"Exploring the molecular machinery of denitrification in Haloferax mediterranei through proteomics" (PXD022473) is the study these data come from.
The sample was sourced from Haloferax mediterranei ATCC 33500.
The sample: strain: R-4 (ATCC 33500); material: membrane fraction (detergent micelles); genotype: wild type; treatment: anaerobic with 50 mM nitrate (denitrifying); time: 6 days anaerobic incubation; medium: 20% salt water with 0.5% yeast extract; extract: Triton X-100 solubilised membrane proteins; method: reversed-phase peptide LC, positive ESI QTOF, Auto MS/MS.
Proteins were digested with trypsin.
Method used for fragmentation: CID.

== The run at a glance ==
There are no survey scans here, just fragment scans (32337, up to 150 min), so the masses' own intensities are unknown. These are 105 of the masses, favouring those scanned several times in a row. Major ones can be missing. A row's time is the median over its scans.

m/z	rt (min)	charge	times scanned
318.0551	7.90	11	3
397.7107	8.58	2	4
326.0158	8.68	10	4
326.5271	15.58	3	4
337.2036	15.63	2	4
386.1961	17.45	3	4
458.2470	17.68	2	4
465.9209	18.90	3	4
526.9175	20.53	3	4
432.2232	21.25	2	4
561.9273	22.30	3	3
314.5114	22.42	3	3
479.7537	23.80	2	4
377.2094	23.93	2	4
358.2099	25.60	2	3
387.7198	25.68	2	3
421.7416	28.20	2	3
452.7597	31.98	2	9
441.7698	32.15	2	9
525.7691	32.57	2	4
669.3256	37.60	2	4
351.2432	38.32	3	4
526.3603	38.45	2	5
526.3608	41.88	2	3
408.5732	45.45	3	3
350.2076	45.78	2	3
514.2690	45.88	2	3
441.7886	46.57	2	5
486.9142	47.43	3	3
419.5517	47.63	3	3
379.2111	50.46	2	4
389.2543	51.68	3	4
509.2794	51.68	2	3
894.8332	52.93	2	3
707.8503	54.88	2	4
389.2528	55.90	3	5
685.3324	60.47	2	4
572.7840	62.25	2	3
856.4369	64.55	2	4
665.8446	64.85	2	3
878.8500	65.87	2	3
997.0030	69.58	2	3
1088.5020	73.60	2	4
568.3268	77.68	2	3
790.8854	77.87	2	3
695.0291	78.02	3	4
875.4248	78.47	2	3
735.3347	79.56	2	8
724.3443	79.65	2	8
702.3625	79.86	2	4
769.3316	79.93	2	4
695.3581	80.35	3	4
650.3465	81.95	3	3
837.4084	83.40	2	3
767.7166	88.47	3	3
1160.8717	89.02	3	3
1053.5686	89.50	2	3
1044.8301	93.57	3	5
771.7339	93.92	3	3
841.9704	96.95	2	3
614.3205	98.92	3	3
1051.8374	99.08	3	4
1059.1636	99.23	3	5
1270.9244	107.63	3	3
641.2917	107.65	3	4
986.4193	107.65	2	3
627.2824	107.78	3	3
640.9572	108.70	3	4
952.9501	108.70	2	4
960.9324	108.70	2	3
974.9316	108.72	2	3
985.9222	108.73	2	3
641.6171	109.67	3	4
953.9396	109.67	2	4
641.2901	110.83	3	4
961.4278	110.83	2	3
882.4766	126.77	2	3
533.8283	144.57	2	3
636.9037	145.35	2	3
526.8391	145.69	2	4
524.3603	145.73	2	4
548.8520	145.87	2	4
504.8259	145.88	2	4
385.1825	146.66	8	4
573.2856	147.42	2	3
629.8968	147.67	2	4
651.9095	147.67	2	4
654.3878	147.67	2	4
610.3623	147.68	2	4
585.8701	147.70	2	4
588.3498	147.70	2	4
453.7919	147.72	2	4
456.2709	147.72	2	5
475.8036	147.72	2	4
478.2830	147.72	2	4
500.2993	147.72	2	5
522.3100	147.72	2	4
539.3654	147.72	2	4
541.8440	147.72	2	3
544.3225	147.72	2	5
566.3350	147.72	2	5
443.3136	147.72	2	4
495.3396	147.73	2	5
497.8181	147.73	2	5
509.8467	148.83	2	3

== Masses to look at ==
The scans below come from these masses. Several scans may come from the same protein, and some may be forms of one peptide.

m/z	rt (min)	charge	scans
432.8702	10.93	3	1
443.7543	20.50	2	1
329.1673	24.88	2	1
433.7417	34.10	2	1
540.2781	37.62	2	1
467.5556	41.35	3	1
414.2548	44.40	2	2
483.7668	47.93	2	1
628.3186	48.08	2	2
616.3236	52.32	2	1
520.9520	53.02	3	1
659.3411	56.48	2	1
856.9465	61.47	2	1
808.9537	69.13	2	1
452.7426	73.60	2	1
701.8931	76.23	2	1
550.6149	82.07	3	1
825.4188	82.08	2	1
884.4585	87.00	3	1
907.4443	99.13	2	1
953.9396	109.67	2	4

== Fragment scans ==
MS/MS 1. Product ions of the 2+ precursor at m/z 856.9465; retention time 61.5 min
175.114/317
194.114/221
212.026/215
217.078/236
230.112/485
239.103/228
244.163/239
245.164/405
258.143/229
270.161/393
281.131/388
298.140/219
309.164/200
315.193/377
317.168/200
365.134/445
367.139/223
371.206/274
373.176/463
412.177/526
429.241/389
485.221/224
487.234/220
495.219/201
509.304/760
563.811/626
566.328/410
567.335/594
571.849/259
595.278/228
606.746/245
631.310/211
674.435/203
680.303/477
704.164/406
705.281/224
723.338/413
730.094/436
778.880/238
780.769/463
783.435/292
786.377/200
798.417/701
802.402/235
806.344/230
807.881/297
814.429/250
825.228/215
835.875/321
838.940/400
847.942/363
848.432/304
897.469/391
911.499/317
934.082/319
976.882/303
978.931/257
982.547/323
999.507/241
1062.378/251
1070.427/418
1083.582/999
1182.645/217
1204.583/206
Proposed peptide: ESVGGTVTAITMGPPPAK
Confidence: near certain
Labelled peaks: 217.08 -> b(2), 258.14 -> GTV internal, 298.14 -> b(3)-H2O, 373.18 -> b(4), 412.18 -> b(5)-H2O, 509.30 -> y(5), 566.33 -> y(6), 783.44 -> y(17)-H2O++, 798.42 -> y(8), 802.40 -> b(9), 847.94 -> precursor-H2O++, 848.43 -> precursor-NH3++, 897.47 -> b(10)-H2O, 911.50 -> y(9), 982.55 -> y(10), 1083.58 -> y(11), 1182.65 -> y(12), 1204.58 -> b(13)

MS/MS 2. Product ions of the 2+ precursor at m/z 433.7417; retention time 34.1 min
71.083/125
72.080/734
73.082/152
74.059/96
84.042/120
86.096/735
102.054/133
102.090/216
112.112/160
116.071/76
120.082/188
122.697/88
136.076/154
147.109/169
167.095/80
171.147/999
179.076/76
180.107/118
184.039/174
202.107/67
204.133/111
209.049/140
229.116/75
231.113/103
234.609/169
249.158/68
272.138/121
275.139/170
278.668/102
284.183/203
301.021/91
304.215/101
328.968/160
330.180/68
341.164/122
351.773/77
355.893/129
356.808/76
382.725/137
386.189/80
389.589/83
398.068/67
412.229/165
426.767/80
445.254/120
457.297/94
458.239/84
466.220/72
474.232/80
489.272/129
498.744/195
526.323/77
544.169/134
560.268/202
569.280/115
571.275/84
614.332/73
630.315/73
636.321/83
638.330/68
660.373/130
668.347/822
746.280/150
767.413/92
Proposed peptide: VVVMYAGK
Confidence: very likely
Labelled peaks: 72.08 -> V immonium, 73.08 -> V immonium 13C, 136.08 -> Y immonium, 171.15 -> a(2), 204.13 -> y(2), 569.28 -> y(5), 668.35 -> y(6), 767.41 -> y(7)

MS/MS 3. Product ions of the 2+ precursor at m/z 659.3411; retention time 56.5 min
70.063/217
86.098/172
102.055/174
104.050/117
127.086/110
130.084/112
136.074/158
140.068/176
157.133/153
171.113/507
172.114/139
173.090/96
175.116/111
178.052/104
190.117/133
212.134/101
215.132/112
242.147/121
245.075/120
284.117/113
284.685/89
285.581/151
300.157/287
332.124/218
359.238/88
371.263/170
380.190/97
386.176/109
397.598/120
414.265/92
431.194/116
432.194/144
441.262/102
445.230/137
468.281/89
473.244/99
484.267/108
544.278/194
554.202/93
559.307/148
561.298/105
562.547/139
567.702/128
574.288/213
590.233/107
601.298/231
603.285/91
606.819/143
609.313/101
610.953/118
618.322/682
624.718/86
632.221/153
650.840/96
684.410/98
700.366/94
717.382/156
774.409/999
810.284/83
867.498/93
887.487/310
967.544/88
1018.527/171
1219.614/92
Proposed peptide: VAEMIGVGSDAIR
Confidence: very likely
Labelled peaks: 86.10 -> L/I immonium, 102.06 -> E immonium, 104.05 -> M immonium, 171.11 -> b(2), 175.12 -> y(1), 300.16 -> b(3), 332.12 -> AEM internal, 359.24 -> y(3), 431.19 -> b(4), 544.28 -> b(5), 561.30 -> y(5), 574.29 -> y(11)++, 601.30 -> b(6), 618.32 -> y(6), 650.84 -> precursor-NH3++, 700.37 -> b(7), 717.38 -> y(7), 774.41 -> y(8), 887.49 -> y(9), 1018.53 -> y(10)

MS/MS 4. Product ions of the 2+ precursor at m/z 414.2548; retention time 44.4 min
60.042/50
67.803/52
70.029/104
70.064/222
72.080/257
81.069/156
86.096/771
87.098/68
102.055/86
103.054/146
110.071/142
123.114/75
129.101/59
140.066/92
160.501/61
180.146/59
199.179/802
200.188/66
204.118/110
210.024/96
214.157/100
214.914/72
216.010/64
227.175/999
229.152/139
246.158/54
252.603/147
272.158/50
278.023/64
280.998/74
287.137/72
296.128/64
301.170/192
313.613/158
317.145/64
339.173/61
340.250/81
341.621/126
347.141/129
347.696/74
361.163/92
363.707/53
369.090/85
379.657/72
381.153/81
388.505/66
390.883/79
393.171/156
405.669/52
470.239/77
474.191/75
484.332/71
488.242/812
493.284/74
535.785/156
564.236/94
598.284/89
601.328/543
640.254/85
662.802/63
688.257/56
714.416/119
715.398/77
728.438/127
Proposed peptide: LLLPSER
Confidence: very likely
Labelled peaks: 70.06 -> P immonium, 86.10 -> L/I immonium, 87.10 -> L/I immonium 13C, 102.06 -> E immonium, 199.18 -> a(2), 227.18 -> b(2), 287.14 -> y(2)-NH3, 301.17 -> y(5)++, 470.24 -> y(4)-H2O, 488.24 -> y(4), 601.33 -> y(5), 714.42 -> y(6)

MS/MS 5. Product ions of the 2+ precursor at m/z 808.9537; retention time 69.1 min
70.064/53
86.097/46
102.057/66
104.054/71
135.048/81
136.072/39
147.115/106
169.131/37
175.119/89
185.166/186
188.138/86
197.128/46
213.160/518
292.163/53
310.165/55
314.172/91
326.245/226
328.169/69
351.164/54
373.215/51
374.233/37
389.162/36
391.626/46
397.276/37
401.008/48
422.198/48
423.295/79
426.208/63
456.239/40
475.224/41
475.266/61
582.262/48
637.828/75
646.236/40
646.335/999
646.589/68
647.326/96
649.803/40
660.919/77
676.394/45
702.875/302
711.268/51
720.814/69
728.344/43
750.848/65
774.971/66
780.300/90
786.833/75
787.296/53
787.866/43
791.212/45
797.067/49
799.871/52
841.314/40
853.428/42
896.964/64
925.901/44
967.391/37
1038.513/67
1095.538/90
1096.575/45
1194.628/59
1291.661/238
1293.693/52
Proposed peptide: IVLPVGNAGNTSALYK
Confidence: near certain
Labelled peaks: 70.06 -> P immonium, 86.10 -> L/I immonium, 147.12 -> y(1), 185.17 -> a(2), 197.13 -> PV internal, 213.16 -> b(2), 292.16 -> y(2)-H2O, 326.25 -> b(3), 423.30 -> b(4), 637.83 -> y(13)-NH3++, 646.34 -> y(13)++, 676.39 -> b(7)-NH3, 702.88 -> y(14)++, 853.43 -> y(8), 1038.51 -> y(10), 1095.54 -> y(11), 1194.63 -> b(13), 1291.66 -> y(13)

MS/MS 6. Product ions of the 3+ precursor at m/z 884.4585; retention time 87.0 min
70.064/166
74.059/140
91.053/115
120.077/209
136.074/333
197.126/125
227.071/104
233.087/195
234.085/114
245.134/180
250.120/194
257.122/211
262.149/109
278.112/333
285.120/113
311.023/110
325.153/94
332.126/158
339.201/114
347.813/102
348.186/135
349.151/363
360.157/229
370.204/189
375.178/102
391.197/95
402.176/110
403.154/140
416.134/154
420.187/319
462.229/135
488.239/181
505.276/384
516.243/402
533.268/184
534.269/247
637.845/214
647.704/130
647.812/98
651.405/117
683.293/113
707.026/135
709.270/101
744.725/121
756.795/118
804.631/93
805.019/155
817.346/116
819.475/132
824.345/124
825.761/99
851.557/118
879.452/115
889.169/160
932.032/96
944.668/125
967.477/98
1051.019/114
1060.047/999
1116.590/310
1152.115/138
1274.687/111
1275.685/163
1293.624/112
Proposed peptide: YNAALPFDEGVSLPEGATPLHTVPR
Confidence: very likely
Labelled peaks: 70.06 -> P immonium, 74.06 -> T immonium, 136.07 -> Y immonium, 250.12 -> a(2), 257.12 -> NAA internal, 278.11 -> b(2), 332.13 -> b(3)-NH3, 349.15 -> b(3), 360.16 -> PFD internal, 402.18 -> b(4)-H2O, 403.15 -> b(4)-NH3, 420.19 -> b(4), 505.28 -> a(5), 516.24 -> b(5)-NH3, 533.27 -> b(5), 637.85 -> y(12)++, 819.48 -> y(7), 1051.02 -> y(20)-H2O++, 1060.05 -> y(20)++, 1116.59 -> y(21)++, 1152.12 -> y(22)++, 1274.69 -> y(12), 1275.69 -> y(12) 13C

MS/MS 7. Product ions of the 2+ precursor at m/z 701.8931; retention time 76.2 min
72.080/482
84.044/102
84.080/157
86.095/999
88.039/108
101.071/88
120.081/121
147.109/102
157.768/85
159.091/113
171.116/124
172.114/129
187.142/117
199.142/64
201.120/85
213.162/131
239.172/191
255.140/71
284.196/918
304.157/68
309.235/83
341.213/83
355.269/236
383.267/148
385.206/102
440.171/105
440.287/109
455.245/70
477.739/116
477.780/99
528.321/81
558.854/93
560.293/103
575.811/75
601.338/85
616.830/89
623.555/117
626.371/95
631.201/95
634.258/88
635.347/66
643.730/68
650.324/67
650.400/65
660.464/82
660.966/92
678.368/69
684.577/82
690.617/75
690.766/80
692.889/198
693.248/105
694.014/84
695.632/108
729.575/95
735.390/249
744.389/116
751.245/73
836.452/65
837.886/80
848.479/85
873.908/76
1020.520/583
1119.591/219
Proposed peptide: GLLVGDLGTSLETK
Confidence: near certain
Labelled peaks: 72.08 -> V immonium, 84.04 -> E-H2O immonium, 84.08 -> K-NH3 immonium, 86.10 -> L/I immonium, 88.04 -> D immonium, 171.12 -> b(2), 213.16 -> LV internal, 284.20 -> b(3), 355.27 -> a(4), 383.27 -> b(4), 385.21 -> LVGD internal, 440.29 -> b(5), 560.29 -> y(11)++, 616.83 -> y(12)++, 678.37 -> y(6), 692.89 -> precursor-H2O++, 735.39 -> y(7), 848.48 -> y(8), 1020.52 -> y(10), 1119.59 -> y(11)

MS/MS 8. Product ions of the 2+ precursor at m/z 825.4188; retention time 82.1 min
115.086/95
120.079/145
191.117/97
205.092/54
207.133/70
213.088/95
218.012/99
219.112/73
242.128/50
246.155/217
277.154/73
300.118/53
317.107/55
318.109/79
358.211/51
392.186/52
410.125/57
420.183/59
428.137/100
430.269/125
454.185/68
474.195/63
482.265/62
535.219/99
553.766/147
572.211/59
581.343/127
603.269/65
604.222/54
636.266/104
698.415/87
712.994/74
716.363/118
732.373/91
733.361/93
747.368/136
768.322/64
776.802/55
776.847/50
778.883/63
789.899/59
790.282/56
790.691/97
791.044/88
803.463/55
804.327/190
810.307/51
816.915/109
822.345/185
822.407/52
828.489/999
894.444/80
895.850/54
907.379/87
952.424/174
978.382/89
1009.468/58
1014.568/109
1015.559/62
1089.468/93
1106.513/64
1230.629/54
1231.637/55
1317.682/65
Proposed peptide: AFGGSDTWPTSLALAR
Confidence: near certain
Labelled peaks: 120.08 -> F immonium, 191.12 -> a(2), 219.11 -> b(2), 246.16 -> y(2), 317.11 -> GGSD internal, 420.18 -> b(5), 430.27 -> y(4), 535.22 -> b(6), 636.27 -> b(7), 716.36 -> y(14)++, 789.90 -> y(15)++, 804.33 -> b(8)-H2O, 816.92 -> precursor-NH3++, 822.35 -> b(8), 828.49 -> y(8), 1014.57 -> y(9), 1089.47 -> b(11)-H2O, 1230.63 -> y(11), 1231.64 -> y(11) 13C, 1317.68 -> y(12)

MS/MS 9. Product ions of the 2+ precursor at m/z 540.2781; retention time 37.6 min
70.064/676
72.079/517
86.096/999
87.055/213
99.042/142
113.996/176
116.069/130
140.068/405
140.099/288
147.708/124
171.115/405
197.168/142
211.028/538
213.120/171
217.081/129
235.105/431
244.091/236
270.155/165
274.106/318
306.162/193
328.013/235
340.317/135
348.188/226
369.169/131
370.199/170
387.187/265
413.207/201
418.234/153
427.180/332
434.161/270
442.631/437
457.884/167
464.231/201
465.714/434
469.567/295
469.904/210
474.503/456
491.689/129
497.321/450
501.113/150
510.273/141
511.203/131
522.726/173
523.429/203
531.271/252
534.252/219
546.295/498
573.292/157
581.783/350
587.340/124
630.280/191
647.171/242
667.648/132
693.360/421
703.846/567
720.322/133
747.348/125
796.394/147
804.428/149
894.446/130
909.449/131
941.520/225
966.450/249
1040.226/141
Proposed peptide: LGSEFGAGVSR
Confidence: near certain
Labelled peaks: 72.08 -> V immonium, 86.10 -> L/I immonium, 171.12 -> b(2), 369.17 -> b(4)-H2O, 387.19 -> b(4), 418.23 -> y(4), 531.27 -> precursor-H2O++, 534.25 -> b(5), 546.30 -> y(6), 693.36 -> y(7), 909.45 -> y(9), 966.45 -> y(10)

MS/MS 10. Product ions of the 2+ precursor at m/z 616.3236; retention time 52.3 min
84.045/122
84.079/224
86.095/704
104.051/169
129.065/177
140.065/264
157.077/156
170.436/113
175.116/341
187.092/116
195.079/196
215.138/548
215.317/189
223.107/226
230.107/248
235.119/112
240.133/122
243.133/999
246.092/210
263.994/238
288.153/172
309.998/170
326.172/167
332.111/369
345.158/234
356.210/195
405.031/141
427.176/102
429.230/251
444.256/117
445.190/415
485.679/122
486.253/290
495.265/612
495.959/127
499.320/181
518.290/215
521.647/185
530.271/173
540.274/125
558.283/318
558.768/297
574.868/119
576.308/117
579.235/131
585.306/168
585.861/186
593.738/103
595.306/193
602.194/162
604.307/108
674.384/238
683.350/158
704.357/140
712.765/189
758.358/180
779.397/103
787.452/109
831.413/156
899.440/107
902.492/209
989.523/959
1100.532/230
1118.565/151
Proposed peptide: LESDIGVETLR
Confidence: very likely
Labelled peaks: 84.05 -> E-H2O immonium, 86.10 -> L/I immonium, 175.12 -> y(1), 215.14 -> a(2), 243.13 -> b(2), 427.18 -> b(4)-H2O, 445.19 -> b(4), 486.25 -> y(9)-H2O++, 495.27 -> y(9)++, 518.29 -> y(4), 558.28 -> b(5), 674.38 -> y(6), 787.45 -> y(7), 902.49 -> y(8), 989.52 -> y(9), 1118.57 -> y(10)

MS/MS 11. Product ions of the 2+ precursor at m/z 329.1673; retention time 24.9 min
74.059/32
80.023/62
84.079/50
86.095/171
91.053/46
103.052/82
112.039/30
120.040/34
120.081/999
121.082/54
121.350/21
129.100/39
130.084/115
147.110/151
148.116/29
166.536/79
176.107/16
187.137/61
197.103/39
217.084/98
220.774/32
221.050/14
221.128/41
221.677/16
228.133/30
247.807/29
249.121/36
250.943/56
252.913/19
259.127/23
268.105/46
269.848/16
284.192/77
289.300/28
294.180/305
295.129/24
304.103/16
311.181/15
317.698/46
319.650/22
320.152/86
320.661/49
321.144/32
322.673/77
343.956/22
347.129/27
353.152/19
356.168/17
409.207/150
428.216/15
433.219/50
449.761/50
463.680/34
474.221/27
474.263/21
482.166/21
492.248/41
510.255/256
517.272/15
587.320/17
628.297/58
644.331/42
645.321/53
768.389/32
Proposed peptide: unknown

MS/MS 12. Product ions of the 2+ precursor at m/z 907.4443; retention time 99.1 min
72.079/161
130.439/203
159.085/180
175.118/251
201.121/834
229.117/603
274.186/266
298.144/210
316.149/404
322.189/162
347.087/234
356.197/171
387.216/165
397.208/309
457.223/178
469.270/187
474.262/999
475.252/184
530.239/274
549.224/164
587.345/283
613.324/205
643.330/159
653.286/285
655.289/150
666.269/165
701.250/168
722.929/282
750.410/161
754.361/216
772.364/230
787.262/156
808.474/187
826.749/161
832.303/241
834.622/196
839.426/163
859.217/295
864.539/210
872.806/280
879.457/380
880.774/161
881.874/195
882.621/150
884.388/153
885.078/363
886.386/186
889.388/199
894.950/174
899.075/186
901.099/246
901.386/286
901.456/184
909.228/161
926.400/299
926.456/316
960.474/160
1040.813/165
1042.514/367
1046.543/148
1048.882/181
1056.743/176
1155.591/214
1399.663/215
Proposed peptide: VESVDELYEYIAEVR
Confidence: near certain
Labelled peaks: 72.08 -> V immonium, 175.12 -> y(1), 201.12 -> a(2), 229.12 -> b(2), 274.19 -> y(2), 298.14 -> b(3)-H2O, 316.15 -> b(3), 397.21 -> b(4)-H2O, 457.22 -> VDEL internal, 474.26 -> y(4), 530.24 -> b(5), 587.35 -> y(5), 750.41 -> y(6), 754.36 -> b(7)-H2O, 772.36 -> b(7), 879.46 -> y(7), 1042.51 -> y(8), 1155.59 -> y(9), 1399.66 -> y(11)

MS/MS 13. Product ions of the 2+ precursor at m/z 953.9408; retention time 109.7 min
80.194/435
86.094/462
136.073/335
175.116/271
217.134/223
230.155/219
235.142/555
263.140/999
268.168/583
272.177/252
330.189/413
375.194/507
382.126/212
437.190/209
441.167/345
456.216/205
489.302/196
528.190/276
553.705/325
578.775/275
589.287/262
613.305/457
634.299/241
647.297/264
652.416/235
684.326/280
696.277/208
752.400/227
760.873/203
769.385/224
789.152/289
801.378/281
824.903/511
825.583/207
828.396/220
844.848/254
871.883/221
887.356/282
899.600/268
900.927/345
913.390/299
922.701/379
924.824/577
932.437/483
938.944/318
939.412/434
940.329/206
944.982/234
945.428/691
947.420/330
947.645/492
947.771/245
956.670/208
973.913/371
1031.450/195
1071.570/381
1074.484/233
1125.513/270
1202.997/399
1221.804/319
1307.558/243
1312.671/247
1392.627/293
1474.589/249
Proposed peptide: no peptide assigned

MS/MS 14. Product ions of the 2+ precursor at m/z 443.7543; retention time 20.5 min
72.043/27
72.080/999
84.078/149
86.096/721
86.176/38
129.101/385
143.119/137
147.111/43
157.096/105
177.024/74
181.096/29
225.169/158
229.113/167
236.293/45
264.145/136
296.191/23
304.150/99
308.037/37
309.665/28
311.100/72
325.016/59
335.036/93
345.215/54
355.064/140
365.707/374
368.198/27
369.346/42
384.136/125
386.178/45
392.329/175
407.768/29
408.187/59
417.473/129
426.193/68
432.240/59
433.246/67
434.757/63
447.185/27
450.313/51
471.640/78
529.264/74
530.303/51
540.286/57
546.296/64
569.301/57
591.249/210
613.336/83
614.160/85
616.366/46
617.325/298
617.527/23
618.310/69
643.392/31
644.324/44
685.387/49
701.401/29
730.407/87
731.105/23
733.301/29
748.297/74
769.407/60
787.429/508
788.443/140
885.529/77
Proposed peptide: VGLANSPTK
Confidence: near certain
Labelled peaks: 72.08 -> V immonium, 86.10 -> L/I immonium, 129.10 -> a(2), 147.11 -> y(1), 157.10 -> b(2), 345.22 -> y(3), 365.71 -> y(7)++, 432.24 -> y(4), 529.26 -> y(5)-NH3, 546.30 -> y(5), 617.33 -> y(6), 730.41 -> y(7), 769.41 -> y(8)-H2O, 787.43 -> y(8)

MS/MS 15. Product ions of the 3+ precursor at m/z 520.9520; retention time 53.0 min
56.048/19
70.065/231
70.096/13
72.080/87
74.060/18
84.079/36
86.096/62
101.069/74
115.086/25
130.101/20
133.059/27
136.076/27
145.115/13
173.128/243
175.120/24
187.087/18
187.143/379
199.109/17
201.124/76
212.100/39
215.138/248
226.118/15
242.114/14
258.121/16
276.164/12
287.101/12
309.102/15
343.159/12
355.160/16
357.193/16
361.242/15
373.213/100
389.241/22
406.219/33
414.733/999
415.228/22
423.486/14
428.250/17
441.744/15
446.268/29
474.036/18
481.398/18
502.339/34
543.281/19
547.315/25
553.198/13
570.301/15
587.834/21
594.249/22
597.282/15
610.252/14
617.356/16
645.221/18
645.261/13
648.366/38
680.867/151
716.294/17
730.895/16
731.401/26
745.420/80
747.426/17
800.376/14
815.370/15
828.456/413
Proposed peptide: TVADKLDAGESITLK
Confidence: very likely
Labelled peaks: 72.08 -> V immonium, 74.06 -> y(1)++, 84.08 -> K-NH3 immonium, 86.10 -> L/I immonium, 173.13 -> a(2), 201.12 -> b(2), 361.24 -> y(3), 587.83 -> y(11)++, 680.87 -> y(13)++, 747.43 -> y(7)

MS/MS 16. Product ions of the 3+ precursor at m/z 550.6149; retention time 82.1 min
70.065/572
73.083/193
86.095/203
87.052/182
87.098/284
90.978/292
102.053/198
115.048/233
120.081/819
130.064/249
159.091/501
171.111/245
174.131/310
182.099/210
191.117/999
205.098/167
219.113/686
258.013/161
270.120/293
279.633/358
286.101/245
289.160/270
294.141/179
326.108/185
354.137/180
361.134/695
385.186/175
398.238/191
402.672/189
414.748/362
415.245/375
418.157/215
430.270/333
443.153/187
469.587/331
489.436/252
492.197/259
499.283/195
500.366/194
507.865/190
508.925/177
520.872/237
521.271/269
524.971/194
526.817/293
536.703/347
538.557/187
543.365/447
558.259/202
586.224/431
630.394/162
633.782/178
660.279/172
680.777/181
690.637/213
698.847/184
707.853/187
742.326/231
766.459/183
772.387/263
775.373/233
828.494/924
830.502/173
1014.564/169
The same neutral mass as scan 8, in a different charge state and at about the same time. The peaks in common include that scan's b(2), y(4), y(8) and y(9).
Proposed peptide: AFGGSDTWPTSLALAR
Confidence: very likely
Labelled peaks: 70.07 -> P immonium, 86.10 -> L/I immonium, 120.08 -> F immonium, 159.09 -> W immonium, 191.12 -> a(2), 219.11 -> b(2), 361.13 -> GSDT internal, 385.19 -> TWP internal, 414.75 -> y(8)++, 430.27 -> y(4), 499.28 -> y(9)-NH3++, 543.37 -> y(5), 630.39 -> y(6), 707.85 -> y(14)-NH3++, 828.49 -> y(8), 1014.56 -> y(9)

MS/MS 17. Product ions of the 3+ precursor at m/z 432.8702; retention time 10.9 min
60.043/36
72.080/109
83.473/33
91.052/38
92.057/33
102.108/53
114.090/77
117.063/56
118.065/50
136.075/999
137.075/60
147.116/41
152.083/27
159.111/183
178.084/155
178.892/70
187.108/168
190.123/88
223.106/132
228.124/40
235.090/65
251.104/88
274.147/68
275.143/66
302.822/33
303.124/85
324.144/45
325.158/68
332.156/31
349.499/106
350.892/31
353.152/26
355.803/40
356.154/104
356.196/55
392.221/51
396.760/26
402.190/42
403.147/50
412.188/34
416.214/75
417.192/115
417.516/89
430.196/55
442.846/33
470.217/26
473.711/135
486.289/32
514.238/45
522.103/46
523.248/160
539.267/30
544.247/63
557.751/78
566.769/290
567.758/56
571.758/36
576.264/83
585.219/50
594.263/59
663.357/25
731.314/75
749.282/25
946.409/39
Proposed peptide: not identified

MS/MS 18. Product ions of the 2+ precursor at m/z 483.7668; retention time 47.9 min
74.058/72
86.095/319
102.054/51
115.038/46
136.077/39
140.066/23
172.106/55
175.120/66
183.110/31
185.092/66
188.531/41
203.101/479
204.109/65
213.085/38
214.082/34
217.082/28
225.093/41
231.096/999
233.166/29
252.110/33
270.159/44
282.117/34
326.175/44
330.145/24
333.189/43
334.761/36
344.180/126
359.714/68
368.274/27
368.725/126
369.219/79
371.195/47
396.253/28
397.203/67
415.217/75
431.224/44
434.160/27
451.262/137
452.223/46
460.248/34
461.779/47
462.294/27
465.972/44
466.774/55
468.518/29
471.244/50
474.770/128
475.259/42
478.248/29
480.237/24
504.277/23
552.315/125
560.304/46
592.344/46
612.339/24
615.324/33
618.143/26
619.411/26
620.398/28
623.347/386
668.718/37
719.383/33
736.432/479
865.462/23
Proposed peptide: TEIATYLR
Confidence: near certain
Labelled peaks: 86.10 -> L/I immonium, 102.05 -> E immonium, 136.08 -> Y immonium, 175.12 -> y(1), 203.10 -> a(2), 213.09 -> b(2)-H2O, 231.10 -> b(2), 326.18 -> b(3)-H2O, 344.18 -> b(3), 359.71 -> y(6)-H2O++, 368.73 -> y(6)++, 397.20 -> b(4)-H2O, 415.22 -> b(4), 451.26 -> y(3), 475.26 -> precursor-NH3++, 552.32 -> y(4), 623.35 -> y(5), 736.43 -> y(6), 865.46 -> y(7)

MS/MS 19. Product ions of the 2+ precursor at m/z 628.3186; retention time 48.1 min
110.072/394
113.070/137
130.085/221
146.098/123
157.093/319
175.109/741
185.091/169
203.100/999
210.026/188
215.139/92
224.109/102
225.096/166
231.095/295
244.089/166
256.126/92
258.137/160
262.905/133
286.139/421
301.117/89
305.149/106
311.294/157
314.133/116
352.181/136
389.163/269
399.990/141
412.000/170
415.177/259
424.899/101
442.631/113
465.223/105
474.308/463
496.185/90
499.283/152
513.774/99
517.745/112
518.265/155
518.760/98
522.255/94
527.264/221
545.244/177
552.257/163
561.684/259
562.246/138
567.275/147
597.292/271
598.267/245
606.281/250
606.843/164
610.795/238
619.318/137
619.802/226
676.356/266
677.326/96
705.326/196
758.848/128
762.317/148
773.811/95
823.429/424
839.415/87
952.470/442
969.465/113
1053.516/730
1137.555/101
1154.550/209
Proposed peptide: TTTEFSDSLVR
Confidence: very likely
Labelled peaks: 175.11 -> a(2), 185.09 -> b(2)-H2O, 203.10 -> b(2), 231.10 -> TE internal, 286.14 -> b(3)-H2O, 415.18 -> b(4)-H2O, 474.31 -> y(4), 518.27 -> y(9)-H2O++, 518.76 -> y(9)-NH3++, 527.26 -> y(9)++, 562.25 -> b(5)-H2O, 619.32 -> precursor-H2O++, 619.80 -> precursor-NH3++, 676.36 -> y(6), 823.43 -> y(7), 952.47 -> y(8), 1053.52 -> y(9), 1137.56 -> y(10)-NH3, 1154.55 -> y(10)

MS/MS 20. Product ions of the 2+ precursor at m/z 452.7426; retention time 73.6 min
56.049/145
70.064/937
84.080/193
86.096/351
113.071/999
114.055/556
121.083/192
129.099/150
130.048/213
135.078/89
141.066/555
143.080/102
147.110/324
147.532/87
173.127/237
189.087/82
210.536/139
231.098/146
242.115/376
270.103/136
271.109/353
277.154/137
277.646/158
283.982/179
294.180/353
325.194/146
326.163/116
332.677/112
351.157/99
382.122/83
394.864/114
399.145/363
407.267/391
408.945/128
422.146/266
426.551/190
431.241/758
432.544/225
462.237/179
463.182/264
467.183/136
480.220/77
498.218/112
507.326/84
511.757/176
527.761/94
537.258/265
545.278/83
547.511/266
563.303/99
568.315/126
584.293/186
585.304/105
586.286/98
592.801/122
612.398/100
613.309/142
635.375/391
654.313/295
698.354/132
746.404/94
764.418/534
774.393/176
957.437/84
Proposed peptide: [+43.0058]-PEEVLFK
Confidence: likely
Labelled peaks: 70.06 -> P immonium, 84.08 -> K-NH3 immonium, 86.10 -> L/I immonium, 113.07 -> a(1), 141.07 -> b(1), 147.11 -> y(1), 242.12 -> a(2), 277.15 -> y(2)-NH3, 294.18 -> y(2), 399.15 -> b(3), 407.27 -> y(3), 498.22 -> b(4), 635.38 -> y(5), 746.40 -> y(6)-H2O, 764.42 -> y(6)

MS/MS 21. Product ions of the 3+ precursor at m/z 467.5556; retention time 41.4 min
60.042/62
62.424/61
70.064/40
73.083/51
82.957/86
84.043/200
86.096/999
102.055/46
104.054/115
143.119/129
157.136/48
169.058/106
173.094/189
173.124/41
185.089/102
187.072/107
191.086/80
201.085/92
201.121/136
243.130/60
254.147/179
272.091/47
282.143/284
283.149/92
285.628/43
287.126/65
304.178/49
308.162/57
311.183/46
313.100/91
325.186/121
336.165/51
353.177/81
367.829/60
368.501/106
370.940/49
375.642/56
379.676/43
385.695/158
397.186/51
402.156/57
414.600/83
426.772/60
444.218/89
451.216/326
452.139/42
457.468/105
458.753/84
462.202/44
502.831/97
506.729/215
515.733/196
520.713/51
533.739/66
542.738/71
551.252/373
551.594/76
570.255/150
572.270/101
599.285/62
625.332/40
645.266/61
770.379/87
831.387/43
Proposed peptide: EGIAEMSIEHER
Confidence: near certain
Labelled peaks: 84.04 -> E-H2O immonium, 86.10 -> L/I immonium, 102.06 -> a(1), 104.05 -> M immonium, 169.06 -> b(2)-H2O, 173.09 -> AE-CO internal, 187.07 -> b(2), 201.09 -> AE internal, 282.14 -> b(3)-H2O, 353.18 -> b(4)-H2O, 385.70 -> y(6)++, 451.22 -> y(7)++, 506.73 -> y(8)-H2O++, 515.73 -> y(8)++, 542.74 -> y(9)-NH3++, 551.25 -> y(9)++, 570.26 -> y(4), 599.29 -> y(10)-NH3++, 770.38 -> y(6), 831.39 -> b(8)

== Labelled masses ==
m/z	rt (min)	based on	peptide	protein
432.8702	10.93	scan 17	unknown	-
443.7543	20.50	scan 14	VGLANSPTK	fixA
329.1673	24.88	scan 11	unknown	-
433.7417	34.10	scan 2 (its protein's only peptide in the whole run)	VVVMYAGK	dppD3 (rests on one peptide)
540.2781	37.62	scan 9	LGSEFGAGVSR	dppB
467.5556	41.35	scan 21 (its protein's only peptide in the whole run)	EGIAEMSIEHER	DUF7130 domain-containing protein (I3R0Q8) (rests on one peptide)
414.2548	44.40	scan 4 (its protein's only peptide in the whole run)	LLLPSER	rhaT (rests on one peptide)
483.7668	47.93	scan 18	TEIATYLR	Amphi-Trp domain-containing protein (I3R711)
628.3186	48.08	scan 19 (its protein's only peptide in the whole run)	TTTEFSDSLVR	Uncharacterized protein (I3RAY8) (rests on one peptide)
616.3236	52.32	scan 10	LESDIGVETLR	thrC
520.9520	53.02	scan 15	TVADKLDAGESITLK	Amphi-Trp domain-containing protein (I3R711)
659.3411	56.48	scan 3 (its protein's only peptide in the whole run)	VAEMIGVGSDAIR	Aromatic-L-amino-acid decarboxylase (I3R7R5) (rests on one peptide)
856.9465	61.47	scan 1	ESVGGTVTAITMGPPPAK	fixA
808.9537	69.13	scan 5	IVLPVGNAGNTSALYK	thrC
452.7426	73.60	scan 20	[+43.0058]-PEEVLFK (uncertain)	Amphi-Trp domain-containing protein (I3R711), if the peptide is right
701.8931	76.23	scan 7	GLLVGDLGTSLETK	dppB
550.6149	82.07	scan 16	AFGGSDTWPTSLALAR	fixA
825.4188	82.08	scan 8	AFGGSDTWPTSLALAR	fixA
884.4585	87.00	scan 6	YNAALPFDEGVSLPEGATPLHTVPR	thrC
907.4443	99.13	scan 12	VESVDELYEYIAEVR	fixA
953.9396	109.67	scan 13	unknown	-

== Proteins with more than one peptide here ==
- Scans 1, 8, 12, 14 and 16: 4 peptides of Electron transfer flavoprotein alpha/beta-subunit (fixA, I3R5W3). These scans cover residues 54-71, 92-107, 220-228 and 245-259 of its 259 residues.
- Scans 5, 6 and 10: 3 peptides of Threonine synthase (thrC, I3R8R5). These scans cover residues 69-104 and 242-257 of its 419 residues.
- Scans 7 and 9: 2 peptides of ABC transporter permease (dppB, I3R931). These scans cover residues 73-86 and 170-180 of its 343 residues.
- Scans 15 and 18: 2 peptides of Amphi-Trp domain-containing protein (HFX_2334, I3R711). These scans cover residues 16-38 of its 94 residues. Scan 20 may belong here too.